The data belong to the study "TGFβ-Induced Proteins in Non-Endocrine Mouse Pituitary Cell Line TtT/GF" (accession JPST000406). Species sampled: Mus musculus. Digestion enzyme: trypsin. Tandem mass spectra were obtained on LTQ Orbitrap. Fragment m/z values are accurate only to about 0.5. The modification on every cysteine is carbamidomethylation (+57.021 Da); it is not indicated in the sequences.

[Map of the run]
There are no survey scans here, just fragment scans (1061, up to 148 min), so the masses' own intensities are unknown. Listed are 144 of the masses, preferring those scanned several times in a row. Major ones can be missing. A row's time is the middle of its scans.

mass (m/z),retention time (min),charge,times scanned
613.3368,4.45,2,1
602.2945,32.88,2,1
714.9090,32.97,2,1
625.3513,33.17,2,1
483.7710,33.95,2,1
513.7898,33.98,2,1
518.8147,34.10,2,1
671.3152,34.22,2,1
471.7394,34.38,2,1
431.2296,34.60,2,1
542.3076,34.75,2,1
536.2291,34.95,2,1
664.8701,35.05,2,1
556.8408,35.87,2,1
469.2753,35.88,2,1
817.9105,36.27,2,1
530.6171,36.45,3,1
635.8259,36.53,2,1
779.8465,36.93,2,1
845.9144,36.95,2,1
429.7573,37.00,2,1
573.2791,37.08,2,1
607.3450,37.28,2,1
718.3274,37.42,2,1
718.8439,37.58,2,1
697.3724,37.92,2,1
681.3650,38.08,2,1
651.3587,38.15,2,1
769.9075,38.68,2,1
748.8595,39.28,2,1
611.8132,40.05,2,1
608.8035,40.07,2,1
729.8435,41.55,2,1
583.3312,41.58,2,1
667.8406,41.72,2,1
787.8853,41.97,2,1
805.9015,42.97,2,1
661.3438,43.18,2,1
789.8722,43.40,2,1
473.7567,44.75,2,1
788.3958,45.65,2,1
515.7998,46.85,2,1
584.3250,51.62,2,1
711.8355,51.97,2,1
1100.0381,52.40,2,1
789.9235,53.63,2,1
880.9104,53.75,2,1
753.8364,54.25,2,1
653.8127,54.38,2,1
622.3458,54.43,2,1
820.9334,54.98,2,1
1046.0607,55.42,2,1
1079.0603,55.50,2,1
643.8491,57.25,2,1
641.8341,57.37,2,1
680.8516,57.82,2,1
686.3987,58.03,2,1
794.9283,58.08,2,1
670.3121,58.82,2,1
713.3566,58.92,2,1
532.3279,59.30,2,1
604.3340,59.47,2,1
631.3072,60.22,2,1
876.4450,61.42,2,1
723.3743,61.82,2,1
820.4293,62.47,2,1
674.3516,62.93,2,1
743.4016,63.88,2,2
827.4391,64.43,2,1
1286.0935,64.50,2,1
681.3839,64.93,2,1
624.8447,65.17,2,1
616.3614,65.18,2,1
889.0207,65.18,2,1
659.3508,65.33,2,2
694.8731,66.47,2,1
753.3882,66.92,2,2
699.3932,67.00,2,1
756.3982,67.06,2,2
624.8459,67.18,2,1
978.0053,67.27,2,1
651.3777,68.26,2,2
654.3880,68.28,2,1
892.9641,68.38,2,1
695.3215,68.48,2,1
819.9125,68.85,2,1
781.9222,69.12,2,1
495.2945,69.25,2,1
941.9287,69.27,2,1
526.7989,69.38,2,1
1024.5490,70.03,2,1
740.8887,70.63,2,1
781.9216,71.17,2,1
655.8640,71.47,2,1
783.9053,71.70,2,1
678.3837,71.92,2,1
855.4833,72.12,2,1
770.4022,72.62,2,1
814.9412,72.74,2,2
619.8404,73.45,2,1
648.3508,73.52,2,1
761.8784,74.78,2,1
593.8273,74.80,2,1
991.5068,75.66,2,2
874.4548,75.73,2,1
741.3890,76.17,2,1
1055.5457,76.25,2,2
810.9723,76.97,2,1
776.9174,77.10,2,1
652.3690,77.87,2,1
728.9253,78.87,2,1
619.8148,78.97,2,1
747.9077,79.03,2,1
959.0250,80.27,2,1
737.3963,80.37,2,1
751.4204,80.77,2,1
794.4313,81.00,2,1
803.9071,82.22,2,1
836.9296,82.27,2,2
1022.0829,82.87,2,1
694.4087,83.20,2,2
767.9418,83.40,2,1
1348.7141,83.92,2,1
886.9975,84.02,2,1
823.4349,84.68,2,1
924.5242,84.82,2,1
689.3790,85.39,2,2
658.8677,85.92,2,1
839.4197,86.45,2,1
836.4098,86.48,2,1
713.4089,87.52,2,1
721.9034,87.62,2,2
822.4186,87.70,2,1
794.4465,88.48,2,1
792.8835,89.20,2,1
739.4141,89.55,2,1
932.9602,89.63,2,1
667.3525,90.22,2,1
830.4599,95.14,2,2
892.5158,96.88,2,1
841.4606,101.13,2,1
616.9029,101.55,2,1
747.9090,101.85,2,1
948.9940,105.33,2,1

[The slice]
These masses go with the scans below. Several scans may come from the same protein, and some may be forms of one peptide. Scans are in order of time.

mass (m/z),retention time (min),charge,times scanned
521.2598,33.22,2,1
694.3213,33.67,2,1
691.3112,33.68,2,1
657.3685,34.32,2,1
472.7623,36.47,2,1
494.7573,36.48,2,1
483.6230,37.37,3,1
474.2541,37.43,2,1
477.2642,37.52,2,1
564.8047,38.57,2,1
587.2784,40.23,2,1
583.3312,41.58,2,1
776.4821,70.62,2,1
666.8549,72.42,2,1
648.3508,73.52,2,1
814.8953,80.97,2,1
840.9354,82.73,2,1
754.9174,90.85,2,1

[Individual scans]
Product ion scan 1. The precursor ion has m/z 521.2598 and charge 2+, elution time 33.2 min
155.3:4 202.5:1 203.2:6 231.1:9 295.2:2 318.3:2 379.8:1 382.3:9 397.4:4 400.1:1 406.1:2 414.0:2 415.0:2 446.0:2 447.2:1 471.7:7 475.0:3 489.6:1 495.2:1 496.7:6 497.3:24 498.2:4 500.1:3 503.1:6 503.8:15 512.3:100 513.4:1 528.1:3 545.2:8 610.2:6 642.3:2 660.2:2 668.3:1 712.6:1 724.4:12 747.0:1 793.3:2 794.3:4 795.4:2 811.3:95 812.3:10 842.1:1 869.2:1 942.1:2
Peak assignments:
  295.2 y2
  382.3 y3
  497.3 y4
  610.2 y5
  724.4 y6
  811.3 y7
  471.7 y8^2
  231.1 b2
  545.2 b5
  660.2 b6
  793.3 y7-18
  794.3 y7-17
  397.4 y7-18^2
  528.1 b5-17
  642.3 b6-18
  203.2 a2
  512.3 p-18^2
  498.2 y4 isotope
  795.4 y7-17 isotope
  812.3 y7 isotope
Peptide: VMSNLDSNR(+6) - 99%

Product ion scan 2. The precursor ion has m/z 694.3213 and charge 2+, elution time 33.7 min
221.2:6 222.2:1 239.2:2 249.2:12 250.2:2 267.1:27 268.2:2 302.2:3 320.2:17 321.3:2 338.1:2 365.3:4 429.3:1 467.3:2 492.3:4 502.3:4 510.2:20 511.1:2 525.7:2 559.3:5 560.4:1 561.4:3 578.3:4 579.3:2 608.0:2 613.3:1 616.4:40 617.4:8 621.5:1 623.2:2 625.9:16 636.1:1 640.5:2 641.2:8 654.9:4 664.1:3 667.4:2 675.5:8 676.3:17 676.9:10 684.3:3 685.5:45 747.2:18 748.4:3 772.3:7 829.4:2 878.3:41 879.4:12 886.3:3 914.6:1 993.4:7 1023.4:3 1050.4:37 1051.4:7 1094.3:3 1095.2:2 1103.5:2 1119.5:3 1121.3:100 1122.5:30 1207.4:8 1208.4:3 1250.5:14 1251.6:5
Peak assignments:
  365.3 y3
  502.3 y4
  559.3 y5
  616.4 y6
  747.2 y7
  878.3 y8
  993.4 y9
  1050.4 y10
  1121.3 y11
  561.4 y11^2
  1250.5 y12
  625.9 y12^2
  267.1 b2
  338.1 b3
  510.2 b5
  641.2 b6
  772.3 b7
  886.3 b9
  1023.4 b10
  1094.3 b11
  1207.4 b12
  320.2 b3-18
  492.3 b5-18
  623.2 b6-18
  239.2 a2
  685.5 p-18^2
  511.1 b5 isotope
  560.4 y5 isotope
  617.4 y6 isotope
  879.4 y8 isotope
  1051.4 y10 isotope
  1095.2 b11 isotope
  1208.4 b12 isotope
  1251.6 y12 isotope
Peptide: HEAGDMMGGHAIR(+6) - 99%

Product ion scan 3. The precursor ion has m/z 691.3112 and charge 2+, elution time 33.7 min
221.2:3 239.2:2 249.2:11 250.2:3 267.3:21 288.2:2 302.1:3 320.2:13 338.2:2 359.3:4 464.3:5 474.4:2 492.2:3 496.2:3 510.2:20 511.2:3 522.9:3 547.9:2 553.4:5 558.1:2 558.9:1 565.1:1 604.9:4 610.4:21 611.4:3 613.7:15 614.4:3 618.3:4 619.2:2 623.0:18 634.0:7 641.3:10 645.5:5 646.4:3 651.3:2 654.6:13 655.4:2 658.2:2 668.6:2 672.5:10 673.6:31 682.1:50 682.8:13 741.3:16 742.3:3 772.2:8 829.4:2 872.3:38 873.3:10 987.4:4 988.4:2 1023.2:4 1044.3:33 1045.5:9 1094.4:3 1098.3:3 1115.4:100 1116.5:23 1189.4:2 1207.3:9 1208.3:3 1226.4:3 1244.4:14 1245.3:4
Relative to scan 2, the neutral mass is about 6.02 Da lighter. The peaks in common include that scan's b2, b5, b6, b7, b10, b11 and b12. Moved by the same mass: scan 2's y3 to 359.3, y4 to 496.2, y5 to 553.4, y6 to 610.4, y7 to 741.3.
Peak assignments:
  288.2 y2
  359.3 y3
  496.2 y4
  553.4 y5
  610.4 y6
  741.3 y7
  872.3 y8
  987.4 y9
  1044.3 y10
  522.9 y10^2
  1115.4 y11
  1244.4 y12
  267.3 b2
  510.2 b5
  641.3 b6
  772.2 b7
  1023.2 b10
  1094.4 b11
  1207.3 b12
  1098.3 y11-17
  1226.4 y12-18
  613.7 y12-18^2
  249.2 b2-18
  320.2 b3-18
  492.2 b5-18
  1189.4 b12-18
  623.0 b6-18 or y12^2
  682.1 p-18^2
  511.2 b5 isotope
  611.4 y6 isotope
  742.3 y7 isotope
  873.3 y8 isotope
  988.4 y9 isotope
  1045.5 y10 isotope
  1116.5 y11 isotope
  1208.3 b12 isotope
  1245.3 y12 isotope
Peptide: HEAGDMMGGHAIR - 99%

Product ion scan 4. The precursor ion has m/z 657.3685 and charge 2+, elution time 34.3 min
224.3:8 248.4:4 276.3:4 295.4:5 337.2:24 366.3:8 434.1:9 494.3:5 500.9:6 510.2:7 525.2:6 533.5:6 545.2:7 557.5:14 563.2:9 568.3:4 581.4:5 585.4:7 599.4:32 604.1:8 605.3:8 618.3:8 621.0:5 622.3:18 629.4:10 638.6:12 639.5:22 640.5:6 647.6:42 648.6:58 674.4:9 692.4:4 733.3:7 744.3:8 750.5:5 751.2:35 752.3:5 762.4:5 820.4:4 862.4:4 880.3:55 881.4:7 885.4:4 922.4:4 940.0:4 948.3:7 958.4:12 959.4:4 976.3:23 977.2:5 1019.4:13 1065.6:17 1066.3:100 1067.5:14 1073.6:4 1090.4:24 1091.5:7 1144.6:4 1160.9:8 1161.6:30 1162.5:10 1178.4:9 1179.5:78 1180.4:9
Peak assignments:
  366.3 y4
  622.3 y6
  751.2 y7
  880.3 y8
  1066.3 y9
  1179.5 y10
  434.1 b3
  563.2 b4
  692.4 b5
  820.4 b6
  948.3 b7
  1019.4 b8
  1090.4 b9
  1161.6 b10
  733.3 y7-18
  862.4 y8-18
  545.2 b4-18
  674.4 b5-18
  1073.6 b9-17
  648.6 p-18^2
  752.3 y7 isotope
  881.4 y8 isotope
  1067.5 y9 isotope
  1091.5 b9 isotope
  1162.5 b10 isotope
  1180.4 y10 isotope
Peptide: K(+6)LWEEQQAAAK(+6) - 99%

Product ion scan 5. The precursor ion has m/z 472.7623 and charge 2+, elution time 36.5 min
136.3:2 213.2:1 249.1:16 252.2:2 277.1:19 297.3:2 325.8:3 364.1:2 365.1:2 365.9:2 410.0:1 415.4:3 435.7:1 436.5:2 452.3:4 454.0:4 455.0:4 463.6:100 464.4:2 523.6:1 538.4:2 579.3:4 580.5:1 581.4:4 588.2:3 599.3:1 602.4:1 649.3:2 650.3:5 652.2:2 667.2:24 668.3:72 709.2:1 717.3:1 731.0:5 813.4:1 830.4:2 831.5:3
Peak assignments:
  252.2 y2
  452.3 y4
  581.4 y5
  668.3 y6
  831.5 y7
  277.1 b2
  364.1 b3
  650.3 y6-18
  249.1 a2
  463.6 p-18^2
  136.3 immonium Y
Peptide: LYSESLAR(+6) - 99%

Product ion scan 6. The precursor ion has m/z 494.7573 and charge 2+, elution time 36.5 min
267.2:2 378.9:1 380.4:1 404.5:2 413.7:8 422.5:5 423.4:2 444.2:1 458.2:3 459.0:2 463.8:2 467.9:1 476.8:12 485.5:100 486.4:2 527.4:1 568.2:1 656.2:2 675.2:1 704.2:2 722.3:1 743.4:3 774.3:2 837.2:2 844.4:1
Peak assignments:
  743.4 y6
  413.7 y7-18^2
  485.5 p-18^2
Peptide: SGTSEFLNK(+6) - 99%

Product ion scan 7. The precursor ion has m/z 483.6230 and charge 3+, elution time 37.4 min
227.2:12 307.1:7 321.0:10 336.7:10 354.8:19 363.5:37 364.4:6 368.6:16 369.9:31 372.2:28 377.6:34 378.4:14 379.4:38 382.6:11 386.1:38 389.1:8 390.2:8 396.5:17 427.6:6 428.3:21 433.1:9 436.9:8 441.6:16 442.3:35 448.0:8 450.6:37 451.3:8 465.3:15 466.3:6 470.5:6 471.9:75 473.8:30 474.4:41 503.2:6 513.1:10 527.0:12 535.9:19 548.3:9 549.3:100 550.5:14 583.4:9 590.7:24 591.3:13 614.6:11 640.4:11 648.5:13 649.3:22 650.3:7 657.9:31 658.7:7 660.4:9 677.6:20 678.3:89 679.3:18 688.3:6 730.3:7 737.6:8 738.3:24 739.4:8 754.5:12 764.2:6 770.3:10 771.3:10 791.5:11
Peak assignments:
  379.4 y3
  549.3 y5
  678.3 y6
  791.5 y7
  396.5 y7^2
  590.7 y10^2
  657.9 y11^2
  771.3 b6
  386.1 b6^2
  450.6 b7^2
  535.9 b9^2
  679.3 y6 isotope
Peptide: K(+6)K(+6)PEYLEGLPEK(+6) - 99%

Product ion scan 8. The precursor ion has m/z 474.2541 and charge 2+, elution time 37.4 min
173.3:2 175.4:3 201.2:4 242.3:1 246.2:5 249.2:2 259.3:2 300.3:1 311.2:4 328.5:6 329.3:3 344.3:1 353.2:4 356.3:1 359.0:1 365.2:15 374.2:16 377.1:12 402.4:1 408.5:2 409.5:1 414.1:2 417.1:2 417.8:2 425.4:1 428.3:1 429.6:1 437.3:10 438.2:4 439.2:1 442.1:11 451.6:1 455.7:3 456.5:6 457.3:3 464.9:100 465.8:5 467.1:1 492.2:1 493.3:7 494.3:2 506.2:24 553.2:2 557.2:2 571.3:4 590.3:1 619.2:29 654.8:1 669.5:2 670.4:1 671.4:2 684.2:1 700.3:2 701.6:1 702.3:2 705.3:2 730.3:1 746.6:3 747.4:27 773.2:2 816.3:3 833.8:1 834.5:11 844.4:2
Peak assignments:
  175.4 y1
  246.2 y2
  377.1 y3
  506.2 y4
  619.2 y5
  747.4 y6
  374.2 y6^2
  834.5 y7
  417.8 y7^2
  201.2 b2
  442.1 b4
  571.3 b5
  365.2 y6-18^2
  816.3 y7-18
  311.2 b3-18
  464.9 p-18^2
Peptide: ISQLEMAR - 99%

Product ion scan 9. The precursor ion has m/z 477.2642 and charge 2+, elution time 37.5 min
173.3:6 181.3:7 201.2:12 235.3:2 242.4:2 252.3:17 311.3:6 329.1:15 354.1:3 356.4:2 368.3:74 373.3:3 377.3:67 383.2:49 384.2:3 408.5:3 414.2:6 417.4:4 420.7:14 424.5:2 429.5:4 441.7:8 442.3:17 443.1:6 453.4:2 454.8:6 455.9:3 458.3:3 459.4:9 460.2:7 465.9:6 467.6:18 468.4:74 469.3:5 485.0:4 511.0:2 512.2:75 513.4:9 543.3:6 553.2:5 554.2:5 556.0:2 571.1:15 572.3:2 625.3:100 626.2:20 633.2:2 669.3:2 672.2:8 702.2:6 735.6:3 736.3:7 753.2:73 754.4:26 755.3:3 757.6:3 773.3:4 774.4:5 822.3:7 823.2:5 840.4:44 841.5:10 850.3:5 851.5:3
Relative to scan 8, the neutral mass is about 6.02 Da heavier. Recurring here: scan 8's b2, b4 and b5. Shifted by that mass: scan 8's y1 to 181.3, y2 to 252.3, y3 to 383.2, y4 to 512.2, y5 to 625.3.
Peak assignments:
  181.3 y1
  252.3 y2
  383.2 y3
  512.2 y4
  625.3 y5
  753.2 y6
  377.3 y6^2
  840.4 y7
  420.7 y7^2
  201.2 b2
  329.1 b3
  442.3 b4
  571.1 b5
  773.3 b7
  736.3 y6-17
  822.3 y7-18
  553.2 b5-18
  468.4 p-18^2
  384.2 y3 isotope
  443.1 b4 isotope
  513.4 y4 isotope
  626.2 y5 isotope
  823.2 y7-18 isotope
  841.5 y7 isotope
Peptide: ISQLEMAR(+6) - 99%

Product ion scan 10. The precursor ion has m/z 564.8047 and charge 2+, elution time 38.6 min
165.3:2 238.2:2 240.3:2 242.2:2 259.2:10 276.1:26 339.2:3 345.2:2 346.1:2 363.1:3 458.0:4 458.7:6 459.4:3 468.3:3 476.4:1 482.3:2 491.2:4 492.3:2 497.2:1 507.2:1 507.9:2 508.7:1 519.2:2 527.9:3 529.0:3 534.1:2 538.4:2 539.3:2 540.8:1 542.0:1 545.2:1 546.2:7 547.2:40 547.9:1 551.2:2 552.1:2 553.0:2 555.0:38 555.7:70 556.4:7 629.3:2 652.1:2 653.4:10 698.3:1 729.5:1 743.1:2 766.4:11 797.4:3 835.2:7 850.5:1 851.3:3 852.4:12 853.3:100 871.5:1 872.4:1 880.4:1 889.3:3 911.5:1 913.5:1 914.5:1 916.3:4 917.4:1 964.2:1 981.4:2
Peak assignments:
  339.2 y3
  468.3 y4
  539.3 y5
  653.4 y6
  766.4 y7
  853.3 y8
  491.2 y9^2
  276.1 b2
  363.1 b3
  889.3 b8
  259.2 b2-17
  345.2 b3-18
  555.7 p-18^2
Peptide: FQSLNAEVSK(+6) - 99%

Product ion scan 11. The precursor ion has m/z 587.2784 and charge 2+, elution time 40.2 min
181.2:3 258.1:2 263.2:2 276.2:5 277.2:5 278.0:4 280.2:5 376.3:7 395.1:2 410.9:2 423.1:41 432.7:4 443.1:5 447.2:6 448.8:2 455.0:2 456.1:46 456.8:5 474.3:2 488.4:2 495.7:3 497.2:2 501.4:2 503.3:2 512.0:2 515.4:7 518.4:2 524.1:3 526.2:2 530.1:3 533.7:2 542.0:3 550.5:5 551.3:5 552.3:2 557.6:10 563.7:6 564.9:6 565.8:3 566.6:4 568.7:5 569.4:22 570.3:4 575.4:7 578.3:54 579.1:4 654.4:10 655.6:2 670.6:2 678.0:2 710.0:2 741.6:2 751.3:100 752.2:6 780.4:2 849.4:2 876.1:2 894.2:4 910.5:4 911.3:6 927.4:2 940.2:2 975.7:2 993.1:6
Peak assignments:
  181.2 y1
  280.2 y2
  443.1 y3
  557.6 y4
  654.4 y5
  751.3 y6
  376.3 y6^2
  911.3 y7
  456.1 y7^2
  423.1 b3
  578.3 p-18^2
  752.2 y6 isotope
Peptide: FDCPPNYVR(+6) - 99%

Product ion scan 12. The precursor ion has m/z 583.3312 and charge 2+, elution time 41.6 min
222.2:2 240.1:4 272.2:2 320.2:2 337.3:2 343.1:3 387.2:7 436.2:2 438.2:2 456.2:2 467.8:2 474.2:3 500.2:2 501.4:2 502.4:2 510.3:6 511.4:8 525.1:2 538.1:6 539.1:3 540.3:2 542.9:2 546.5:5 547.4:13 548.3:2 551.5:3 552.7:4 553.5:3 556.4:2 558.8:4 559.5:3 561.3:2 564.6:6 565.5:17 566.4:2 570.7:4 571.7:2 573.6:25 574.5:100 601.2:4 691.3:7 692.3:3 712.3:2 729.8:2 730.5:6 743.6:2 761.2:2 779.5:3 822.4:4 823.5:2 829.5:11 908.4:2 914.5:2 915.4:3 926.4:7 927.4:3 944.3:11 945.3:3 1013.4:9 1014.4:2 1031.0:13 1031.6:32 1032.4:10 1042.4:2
Peak assignments:
  240.1 y2
  387.2 y3
  500.2 y4
  601.2 y5
  829.5 y7
  944.3 y8
  1031.6 y9
  565.5 b5
  779.5 b7
  1013.4 b9
  547.4 b5-18
  761.2 b7-18
  574.5 p-18^2
  566.4 b5 isotope
  945.3 y8 isotope
  1032.4 y9 isotope
Peptide: K(+6)SDVETIFSK(+6) - 99%

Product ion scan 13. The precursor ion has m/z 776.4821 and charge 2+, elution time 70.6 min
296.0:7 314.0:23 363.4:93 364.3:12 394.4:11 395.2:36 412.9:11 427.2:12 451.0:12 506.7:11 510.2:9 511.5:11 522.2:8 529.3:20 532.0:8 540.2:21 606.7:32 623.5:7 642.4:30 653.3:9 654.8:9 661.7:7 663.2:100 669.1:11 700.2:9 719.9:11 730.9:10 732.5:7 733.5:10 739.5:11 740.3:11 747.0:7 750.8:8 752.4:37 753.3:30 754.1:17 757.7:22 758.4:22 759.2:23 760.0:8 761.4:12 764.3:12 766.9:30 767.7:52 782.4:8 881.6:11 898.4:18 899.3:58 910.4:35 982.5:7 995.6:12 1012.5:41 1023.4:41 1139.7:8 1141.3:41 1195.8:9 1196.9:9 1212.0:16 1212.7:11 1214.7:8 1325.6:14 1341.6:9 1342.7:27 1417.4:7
Peak assignments:
  395.2 y4
  529.3 y5
  642.4 y6
  899.3 y8
  1012.5 y9
  506.7 y9^2
  1141.3 y10
  1212.7 y11
  606.7 y11^2
  1325.6 y12
  663.2 y12^2
  719.9 y13^2
  540.2 b5
  653.3 b6
  782.4 b7
  910.4 b8
  1023.4 b9
  1214.7 b11
  1342.7 b12
  522.2 b5-18
  764.3 b7-18
  1139.7 b10-18
  767.7 p-18^2
Peptide: ILLAELEQLK(+6)GQGK(+6) - 99%

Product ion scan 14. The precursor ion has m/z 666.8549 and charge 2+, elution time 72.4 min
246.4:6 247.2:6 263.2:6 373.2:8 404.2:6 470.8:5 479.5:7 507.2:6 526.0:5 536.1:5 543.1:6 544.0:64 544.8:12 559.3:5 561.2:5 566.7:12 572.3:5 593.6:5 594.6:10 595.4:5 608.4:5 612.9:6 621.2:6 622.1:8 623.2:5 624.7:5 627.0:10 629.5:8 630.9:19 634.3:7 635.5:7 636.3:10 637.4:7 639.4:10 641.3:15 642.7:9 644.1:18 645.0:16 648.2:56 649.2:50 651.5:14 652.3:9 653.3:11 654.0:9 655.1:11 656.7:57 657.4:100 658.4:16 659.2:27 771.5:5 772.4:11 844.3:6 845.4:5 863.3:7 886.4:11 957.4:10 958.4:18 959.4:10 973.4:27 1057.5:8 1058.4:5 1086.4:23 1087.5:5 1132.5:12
Peak assignments:
  659.2 y5
  772.4 y6
  886.4 y7
  973.4 y8
  1086.4 y9
  544.0 y9^2
  247.2 b2
  561.2 b5
  771.5 b7
  641.3 y5-18
  657.4 p-18^2
  1087.5 y9 isotope
Peptide: VFISNIPYDMK(+6) - 99%

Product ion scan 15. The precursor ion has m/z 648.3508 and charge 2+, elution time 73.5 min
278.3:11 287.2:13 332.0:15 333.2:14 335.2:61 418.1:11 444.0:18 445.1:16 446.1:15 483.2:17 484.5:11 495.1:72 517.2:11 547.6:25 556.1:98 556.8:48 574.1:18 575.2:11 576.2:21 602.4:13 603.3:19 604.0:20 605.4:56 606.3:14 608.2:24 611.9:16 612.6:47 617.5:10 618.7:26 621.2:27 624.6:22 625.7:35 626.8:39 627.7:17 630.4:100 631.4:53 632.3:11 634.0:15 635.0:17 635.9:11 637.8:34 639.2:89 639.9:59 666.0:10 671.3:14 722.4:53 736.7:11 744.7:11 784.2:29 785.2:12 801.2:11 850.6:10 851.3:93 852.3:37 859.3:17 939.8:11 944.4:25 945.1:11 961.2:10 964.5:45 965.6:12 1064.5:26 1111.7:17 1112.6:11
Peak assignments:
  335.2 y3
  495.1 y4
  608.2 y5
  722.4 y6
  851.3 y7
  964.5 y8
  556.1 y9^2
  574.1 b5
  671.3 b6-17
  944.4 b8-17
  639.2 p-18^2
  852.3 y7 isotope
  965.6 y8 isotope
Peptide: LAFIENLCGPR(+6) - 99%

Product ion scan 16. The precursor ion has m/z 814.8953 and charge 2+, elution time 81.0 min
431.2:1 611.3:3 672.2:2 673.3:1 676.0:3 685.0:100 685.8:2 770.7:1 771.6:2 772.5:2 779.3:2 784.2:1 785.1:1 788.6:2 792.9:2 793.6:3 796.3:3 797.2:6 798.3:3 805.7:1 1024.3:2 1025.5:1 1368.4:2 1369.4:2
Peak assignments: none made
Peptide: not identified

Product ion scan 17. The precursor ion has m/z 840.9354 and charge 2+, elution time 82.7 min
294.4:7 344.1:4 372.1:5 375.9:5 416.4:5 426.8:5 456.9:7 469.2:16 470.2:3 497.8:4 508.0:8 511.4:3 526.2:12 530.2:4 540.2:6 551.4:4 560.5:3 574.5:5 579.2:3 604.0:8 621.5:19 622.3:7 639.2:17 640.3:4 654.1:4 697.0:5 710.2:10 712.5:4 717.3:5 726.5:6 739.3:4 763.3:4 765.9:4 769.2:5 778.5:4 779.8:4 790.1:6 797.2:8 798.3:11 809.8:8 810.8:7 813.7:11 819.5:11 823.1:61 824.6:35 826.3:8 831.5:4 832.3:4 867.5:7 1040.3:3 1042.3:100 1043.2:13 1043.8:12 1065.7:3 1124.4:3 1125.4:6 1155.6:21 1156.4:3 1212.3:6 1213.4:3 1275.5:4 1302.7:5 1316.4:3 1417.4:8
Peak assignments:
  469.2 y4
  540.2 y5
  1042.3 y9
  1155.6 y10
  1302.7 y11
  526.2 b4
  639.2 b5
  798.3 y7-18
  508.0 b4-18
  470.2 y4 isotope
  640.3 b5 isotope
  1043.2 y9 isotope
  1156.4 y10 isotope
Peptide: TYNFLPEYLASTQK(+6) - 85%

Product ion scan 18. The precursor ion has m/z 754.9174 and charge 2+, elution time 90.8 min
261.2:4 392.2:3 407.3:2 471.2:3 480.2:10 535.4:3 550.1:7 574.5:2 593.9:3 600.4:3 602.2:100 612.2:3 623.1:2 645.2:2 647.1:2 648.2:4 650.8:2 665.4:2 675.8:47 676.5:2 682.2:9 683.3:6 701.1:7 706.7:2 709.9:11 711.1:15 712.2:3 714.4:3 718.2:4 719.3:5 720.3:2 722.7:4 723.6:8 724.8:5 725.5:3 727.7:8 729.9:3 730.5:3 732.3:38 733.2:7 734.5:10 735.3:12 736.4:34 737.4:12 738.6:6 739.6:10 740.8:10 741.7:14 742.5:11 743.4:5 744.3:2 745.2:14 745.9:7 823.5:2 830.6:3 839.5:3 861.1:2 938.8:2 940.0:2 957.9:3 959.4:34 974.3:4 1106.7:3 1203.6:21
Peak assignments:
  407.3 y3
  535.4 y4
  648.2 y5
  959.4 y8
  480.2 y8^2
  1106.7 y9
  1203.6 y10
  602.2 y10^2
  675.8 y11^2
  711.1 y12^2
  550.1 b5
  647.1 b6
  974.3 b9
  732.3 y6-17 or a7
Peptide: SAFPFPITLQEPR(+6) - 99%

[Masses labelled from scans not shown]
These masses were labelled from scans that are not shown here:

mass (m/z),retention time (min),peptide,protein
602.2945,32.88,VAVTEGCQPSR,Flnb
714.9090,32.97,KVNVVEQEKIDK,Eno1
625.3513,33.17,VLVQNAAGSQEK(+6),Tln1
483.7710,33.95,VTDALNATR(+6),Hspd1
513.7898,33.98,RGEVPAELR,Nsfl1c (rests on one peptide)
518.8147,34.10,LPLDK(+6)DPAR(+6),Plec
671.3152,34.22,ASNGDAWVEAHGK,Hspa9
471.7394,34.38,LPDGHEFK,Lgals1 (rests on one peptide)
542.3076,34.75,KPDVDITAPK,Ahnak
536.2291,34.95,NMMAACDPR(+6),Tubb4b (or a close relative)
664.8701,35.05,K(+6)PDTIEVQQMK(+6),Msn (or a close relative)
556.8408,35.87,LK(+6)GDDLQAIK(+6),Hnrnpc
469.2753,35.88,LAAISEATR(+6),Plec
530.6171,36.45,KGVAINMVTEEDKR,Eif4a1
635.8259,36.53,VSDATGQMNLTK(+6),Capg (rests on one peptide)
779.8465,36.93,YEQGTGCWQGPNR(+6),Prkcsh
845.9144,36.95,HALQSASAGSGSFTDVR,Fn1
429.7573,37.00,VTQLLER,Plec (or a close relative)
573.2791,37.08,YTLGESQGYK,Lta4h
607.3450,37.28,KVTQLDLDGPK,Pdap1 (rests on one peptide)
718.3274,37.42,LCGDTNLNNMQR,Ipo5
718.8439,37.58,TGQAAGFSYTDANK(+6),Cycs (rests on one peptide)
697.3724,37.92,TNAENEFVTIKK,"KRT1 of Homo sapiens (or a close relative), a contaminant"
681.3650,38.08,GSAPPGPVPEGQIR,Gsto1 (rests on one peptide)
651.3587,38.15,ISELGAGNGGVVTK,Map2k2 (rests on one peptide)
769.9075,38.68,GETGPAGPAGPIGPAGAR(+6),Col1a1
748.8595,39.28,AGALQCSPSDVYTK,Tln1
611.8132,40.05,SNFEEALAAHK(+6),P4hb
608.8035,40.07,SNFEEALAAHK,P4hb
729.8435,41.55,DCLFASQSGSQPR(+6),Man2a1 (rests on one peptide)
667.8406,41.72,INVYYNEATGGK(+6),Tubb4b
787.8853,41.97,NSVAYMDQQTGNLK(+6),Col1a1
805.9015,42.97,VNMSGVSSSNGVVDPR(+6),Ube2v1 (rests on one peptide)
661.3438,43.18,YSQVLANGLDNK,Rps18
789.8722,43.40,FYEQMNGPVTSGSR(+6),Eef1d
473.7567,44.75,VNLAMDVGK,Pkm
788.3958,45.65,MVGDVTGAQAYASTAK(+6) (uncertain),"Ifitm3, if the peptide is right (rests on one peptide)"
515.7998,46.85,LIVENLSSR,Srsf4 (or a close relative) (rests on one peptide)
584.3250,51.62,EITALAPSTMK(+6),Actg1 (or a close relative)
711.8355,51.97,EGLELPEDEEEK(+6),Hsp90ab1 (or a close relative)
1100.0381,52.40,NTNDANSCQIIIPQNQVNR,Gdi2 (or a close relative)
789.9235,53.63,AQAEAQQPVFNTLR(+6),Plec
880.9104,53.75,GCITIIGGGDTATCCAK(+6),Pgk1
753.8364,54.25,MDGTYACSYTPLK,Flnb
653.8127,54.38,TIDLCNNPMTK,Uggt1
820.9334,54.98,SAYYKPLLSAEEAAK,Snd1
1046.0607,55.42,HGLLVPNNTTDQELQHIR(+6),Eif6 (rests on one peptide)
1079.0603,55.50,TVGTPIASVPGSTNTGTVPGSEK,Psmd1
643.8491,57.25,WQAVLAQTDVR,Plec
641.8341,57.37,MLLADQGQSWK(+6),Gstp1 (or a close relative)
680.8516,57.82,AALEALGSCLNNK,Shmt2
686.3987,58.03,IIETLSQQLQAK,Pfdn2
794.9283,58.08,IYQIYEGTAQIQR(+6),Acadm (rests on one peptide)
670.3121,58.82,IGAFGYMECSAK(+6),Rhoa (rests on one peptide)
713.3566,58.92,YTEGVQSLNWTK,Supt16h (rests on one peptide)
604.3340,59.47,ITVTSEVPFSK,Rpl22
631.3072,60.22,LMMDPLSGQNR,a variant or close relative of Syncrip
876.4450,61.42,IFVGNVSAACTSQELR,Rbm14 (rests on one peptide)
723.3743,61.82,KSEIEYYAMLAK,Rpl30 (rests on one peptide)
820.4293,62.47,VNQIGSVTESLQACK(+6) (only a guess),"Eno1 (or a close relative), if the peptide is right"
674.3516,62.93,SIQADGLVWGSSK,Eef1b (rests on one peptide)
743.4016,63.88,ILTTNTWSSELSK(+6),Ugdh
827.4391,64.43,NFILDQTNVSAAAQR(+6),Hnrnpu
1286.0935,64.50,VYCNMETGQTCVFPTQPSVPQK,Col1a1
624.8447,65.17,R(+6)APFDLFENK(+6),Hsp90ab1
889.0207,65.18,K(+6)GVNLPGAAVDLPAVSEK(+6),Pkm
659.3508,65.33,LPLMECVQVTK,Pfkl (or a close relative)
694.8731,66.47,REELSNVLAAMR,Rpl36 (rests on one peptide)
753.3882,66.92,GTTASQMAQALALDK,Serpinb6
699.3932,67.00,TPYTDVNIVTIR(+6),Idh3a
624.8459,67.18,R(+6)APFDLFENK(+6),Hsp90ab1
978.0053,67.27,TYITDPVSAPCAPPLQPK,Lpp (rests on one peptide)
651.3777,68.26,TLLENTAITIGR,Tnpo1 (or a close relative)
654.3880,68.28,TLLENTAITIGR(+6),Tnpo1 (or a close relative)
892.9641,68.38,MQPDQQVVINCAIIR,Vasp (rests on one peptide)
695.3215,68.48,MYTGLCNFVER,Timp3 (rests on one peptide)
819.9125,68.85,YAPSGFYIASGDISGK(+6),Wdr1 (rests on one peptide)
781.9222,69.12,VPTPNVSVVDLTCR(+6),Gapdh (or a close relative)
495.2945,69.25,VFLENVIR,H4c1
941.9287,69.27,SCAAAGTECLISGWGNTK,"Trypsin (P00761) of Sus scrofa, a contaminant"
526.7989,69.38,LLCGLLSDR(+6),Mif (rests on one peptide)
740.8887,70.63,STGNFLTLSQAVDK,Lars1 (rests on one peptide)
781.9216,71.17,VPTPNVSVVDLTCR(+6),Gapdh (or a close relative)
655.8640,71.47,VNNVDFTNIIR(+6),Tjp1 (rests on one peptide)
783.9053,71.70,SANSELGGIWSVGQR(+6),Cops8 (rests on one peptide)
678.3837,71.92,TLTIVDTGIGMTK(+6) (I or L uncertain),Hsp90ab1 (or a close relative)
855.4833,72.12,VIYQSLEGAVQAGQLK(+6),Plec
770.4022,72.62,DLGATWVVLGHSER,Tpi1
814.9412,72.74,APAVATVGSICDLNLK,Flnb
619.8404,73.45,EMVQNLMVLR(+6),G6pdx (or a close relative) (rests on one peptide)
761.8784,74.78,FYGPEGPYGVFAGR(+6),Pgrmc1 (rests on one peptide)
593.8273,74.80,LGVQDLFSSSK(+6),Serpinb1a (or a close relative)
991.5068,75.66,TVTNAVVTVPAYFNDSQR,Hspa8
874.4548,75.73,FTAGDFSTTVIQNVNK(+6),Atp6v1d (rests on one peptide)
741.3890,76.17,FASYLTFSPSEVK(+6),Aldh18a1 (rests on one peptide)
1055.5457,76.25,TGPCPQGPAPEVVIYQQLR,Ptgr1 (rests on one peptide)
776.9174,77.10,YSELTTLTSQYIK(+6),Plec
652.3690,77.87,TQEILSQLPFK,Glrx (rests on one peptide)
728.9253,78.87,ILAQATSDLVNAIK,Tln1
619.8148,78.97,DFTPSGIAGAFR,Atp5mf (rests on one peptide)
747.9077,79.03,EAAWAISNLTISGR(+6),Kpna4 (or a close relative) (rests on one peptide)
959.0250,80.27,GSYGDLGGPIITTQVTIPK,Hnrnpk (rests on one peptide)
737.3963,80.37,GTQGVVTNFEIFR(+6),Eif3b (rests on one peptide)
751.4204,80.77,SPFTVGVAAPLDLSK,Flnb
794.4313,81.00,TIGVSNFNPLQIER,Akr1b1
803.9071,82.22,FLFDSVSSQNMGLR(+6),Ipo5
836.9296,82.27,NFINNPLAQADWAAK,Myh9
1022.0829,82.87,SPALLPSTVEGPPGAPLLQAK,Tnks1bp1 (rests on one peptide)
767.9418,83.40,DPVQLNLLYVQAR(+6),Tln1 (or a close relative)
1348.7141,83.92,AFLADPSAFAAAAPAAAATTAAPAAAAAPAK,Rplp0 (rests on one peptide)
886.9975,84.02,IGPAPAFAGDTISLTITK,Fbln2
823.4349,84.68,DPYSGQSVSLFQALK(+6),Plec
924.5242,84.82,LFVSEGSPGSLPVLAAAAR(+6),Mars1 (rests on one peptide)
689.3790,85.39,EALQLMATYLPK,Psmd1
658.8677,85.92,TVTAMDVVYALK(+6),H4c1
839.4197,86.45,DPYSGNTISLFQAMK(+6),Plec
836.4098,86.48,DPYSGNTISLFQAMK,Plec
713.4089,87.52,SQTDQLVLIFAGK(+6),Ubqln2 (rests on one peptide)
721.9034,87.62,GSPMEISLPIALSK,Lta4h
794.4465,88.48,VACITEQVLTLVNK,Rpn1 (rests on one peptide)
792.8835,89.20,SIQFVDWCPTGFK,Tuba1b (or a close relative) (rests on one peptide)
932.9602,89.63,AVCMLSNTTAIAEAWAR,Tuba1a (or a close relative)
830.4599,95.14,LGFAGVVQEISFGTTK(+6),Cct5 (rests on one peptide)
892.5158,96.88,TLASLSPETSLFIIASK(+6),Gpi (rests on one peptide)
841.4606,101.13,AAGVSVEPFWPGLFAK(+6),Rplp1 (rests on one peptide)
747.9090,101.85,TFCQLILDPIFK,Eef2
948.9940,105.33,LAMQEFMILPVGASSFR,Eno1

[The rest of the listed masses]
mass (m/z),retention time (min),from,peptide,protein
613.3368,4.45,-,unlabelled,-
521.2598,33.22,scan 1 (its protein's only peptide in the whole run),VMSNLDSNR(+6),S100a4 (rests on one peptide)
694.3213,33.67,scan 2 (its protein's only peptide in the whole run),HEAGDMMGGHAIR(+6),Ctsb (rests on one peptide)
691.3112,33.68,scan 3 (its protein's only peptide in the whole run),HEAGDMMGGHAIR,Ctsb (rests on one peptide)
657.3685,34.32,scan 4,K(+6)LWEEQQAAAK(+6),Prkcsh
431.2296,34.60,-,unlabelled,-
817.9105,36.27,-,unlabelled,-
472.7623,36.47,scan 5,LYSESLAR(+6),Gdi2 (or a close relative)
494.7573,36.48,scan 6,SGTSEFLNK(+6),Hsp90b1
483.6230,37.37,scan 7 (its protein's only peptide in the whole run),K(+6)K(+6)PEYLEGLPEK(+6),Gstm2 (rests on one peptide)
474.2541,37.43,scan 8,ISQLEMAR,Msn
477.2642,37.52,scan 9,ISQLEMAR(+6),Msn
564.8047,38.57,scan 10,FQSLNAEVSK(+6),Serpinb1a
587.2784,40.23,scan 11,FDCPPNYVR(+6),Fbln2
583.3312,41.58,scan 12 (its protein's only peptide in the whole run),K(+6)SDVETIFSK(+6),Raly (rests on one peptide)
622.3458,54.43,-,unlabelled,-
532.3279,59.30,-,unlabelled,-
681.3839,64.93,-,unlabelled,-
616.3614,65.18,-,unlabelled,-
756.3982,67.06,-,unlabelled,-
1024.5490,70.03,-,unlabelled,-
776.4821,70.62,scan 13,ILLAELEQLK(+6)GQGK(+6),Vim
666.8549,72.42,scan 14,VFISNIPYDMK(+6),Myef2
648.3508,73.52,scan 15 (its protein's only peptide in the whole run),LAFIENLCGPR(+6),Ecm1 (rests on one peptide)
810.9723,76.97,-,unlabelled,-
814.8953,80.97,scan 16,unlabelled,-
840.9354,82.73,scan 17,TYNFLPEYLASTQK(+6),Serpinb1a
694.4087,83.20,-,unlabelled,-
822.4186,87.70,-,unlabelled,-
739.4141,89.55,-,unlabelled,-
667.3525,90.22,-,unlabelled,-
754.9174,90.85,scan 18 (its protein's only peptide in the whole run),SAFPFPITLQEPR(+6),Sorbs3 (rests on one peptide)
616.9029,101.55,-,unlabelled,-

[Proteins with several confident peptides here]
- Scans 10 and 17: 2 peptides of Leukocyte elastase inhibitor A (Serpinb1a, Q9D154). These scans cover residues 70-79 and 97-110 of its 379 residues.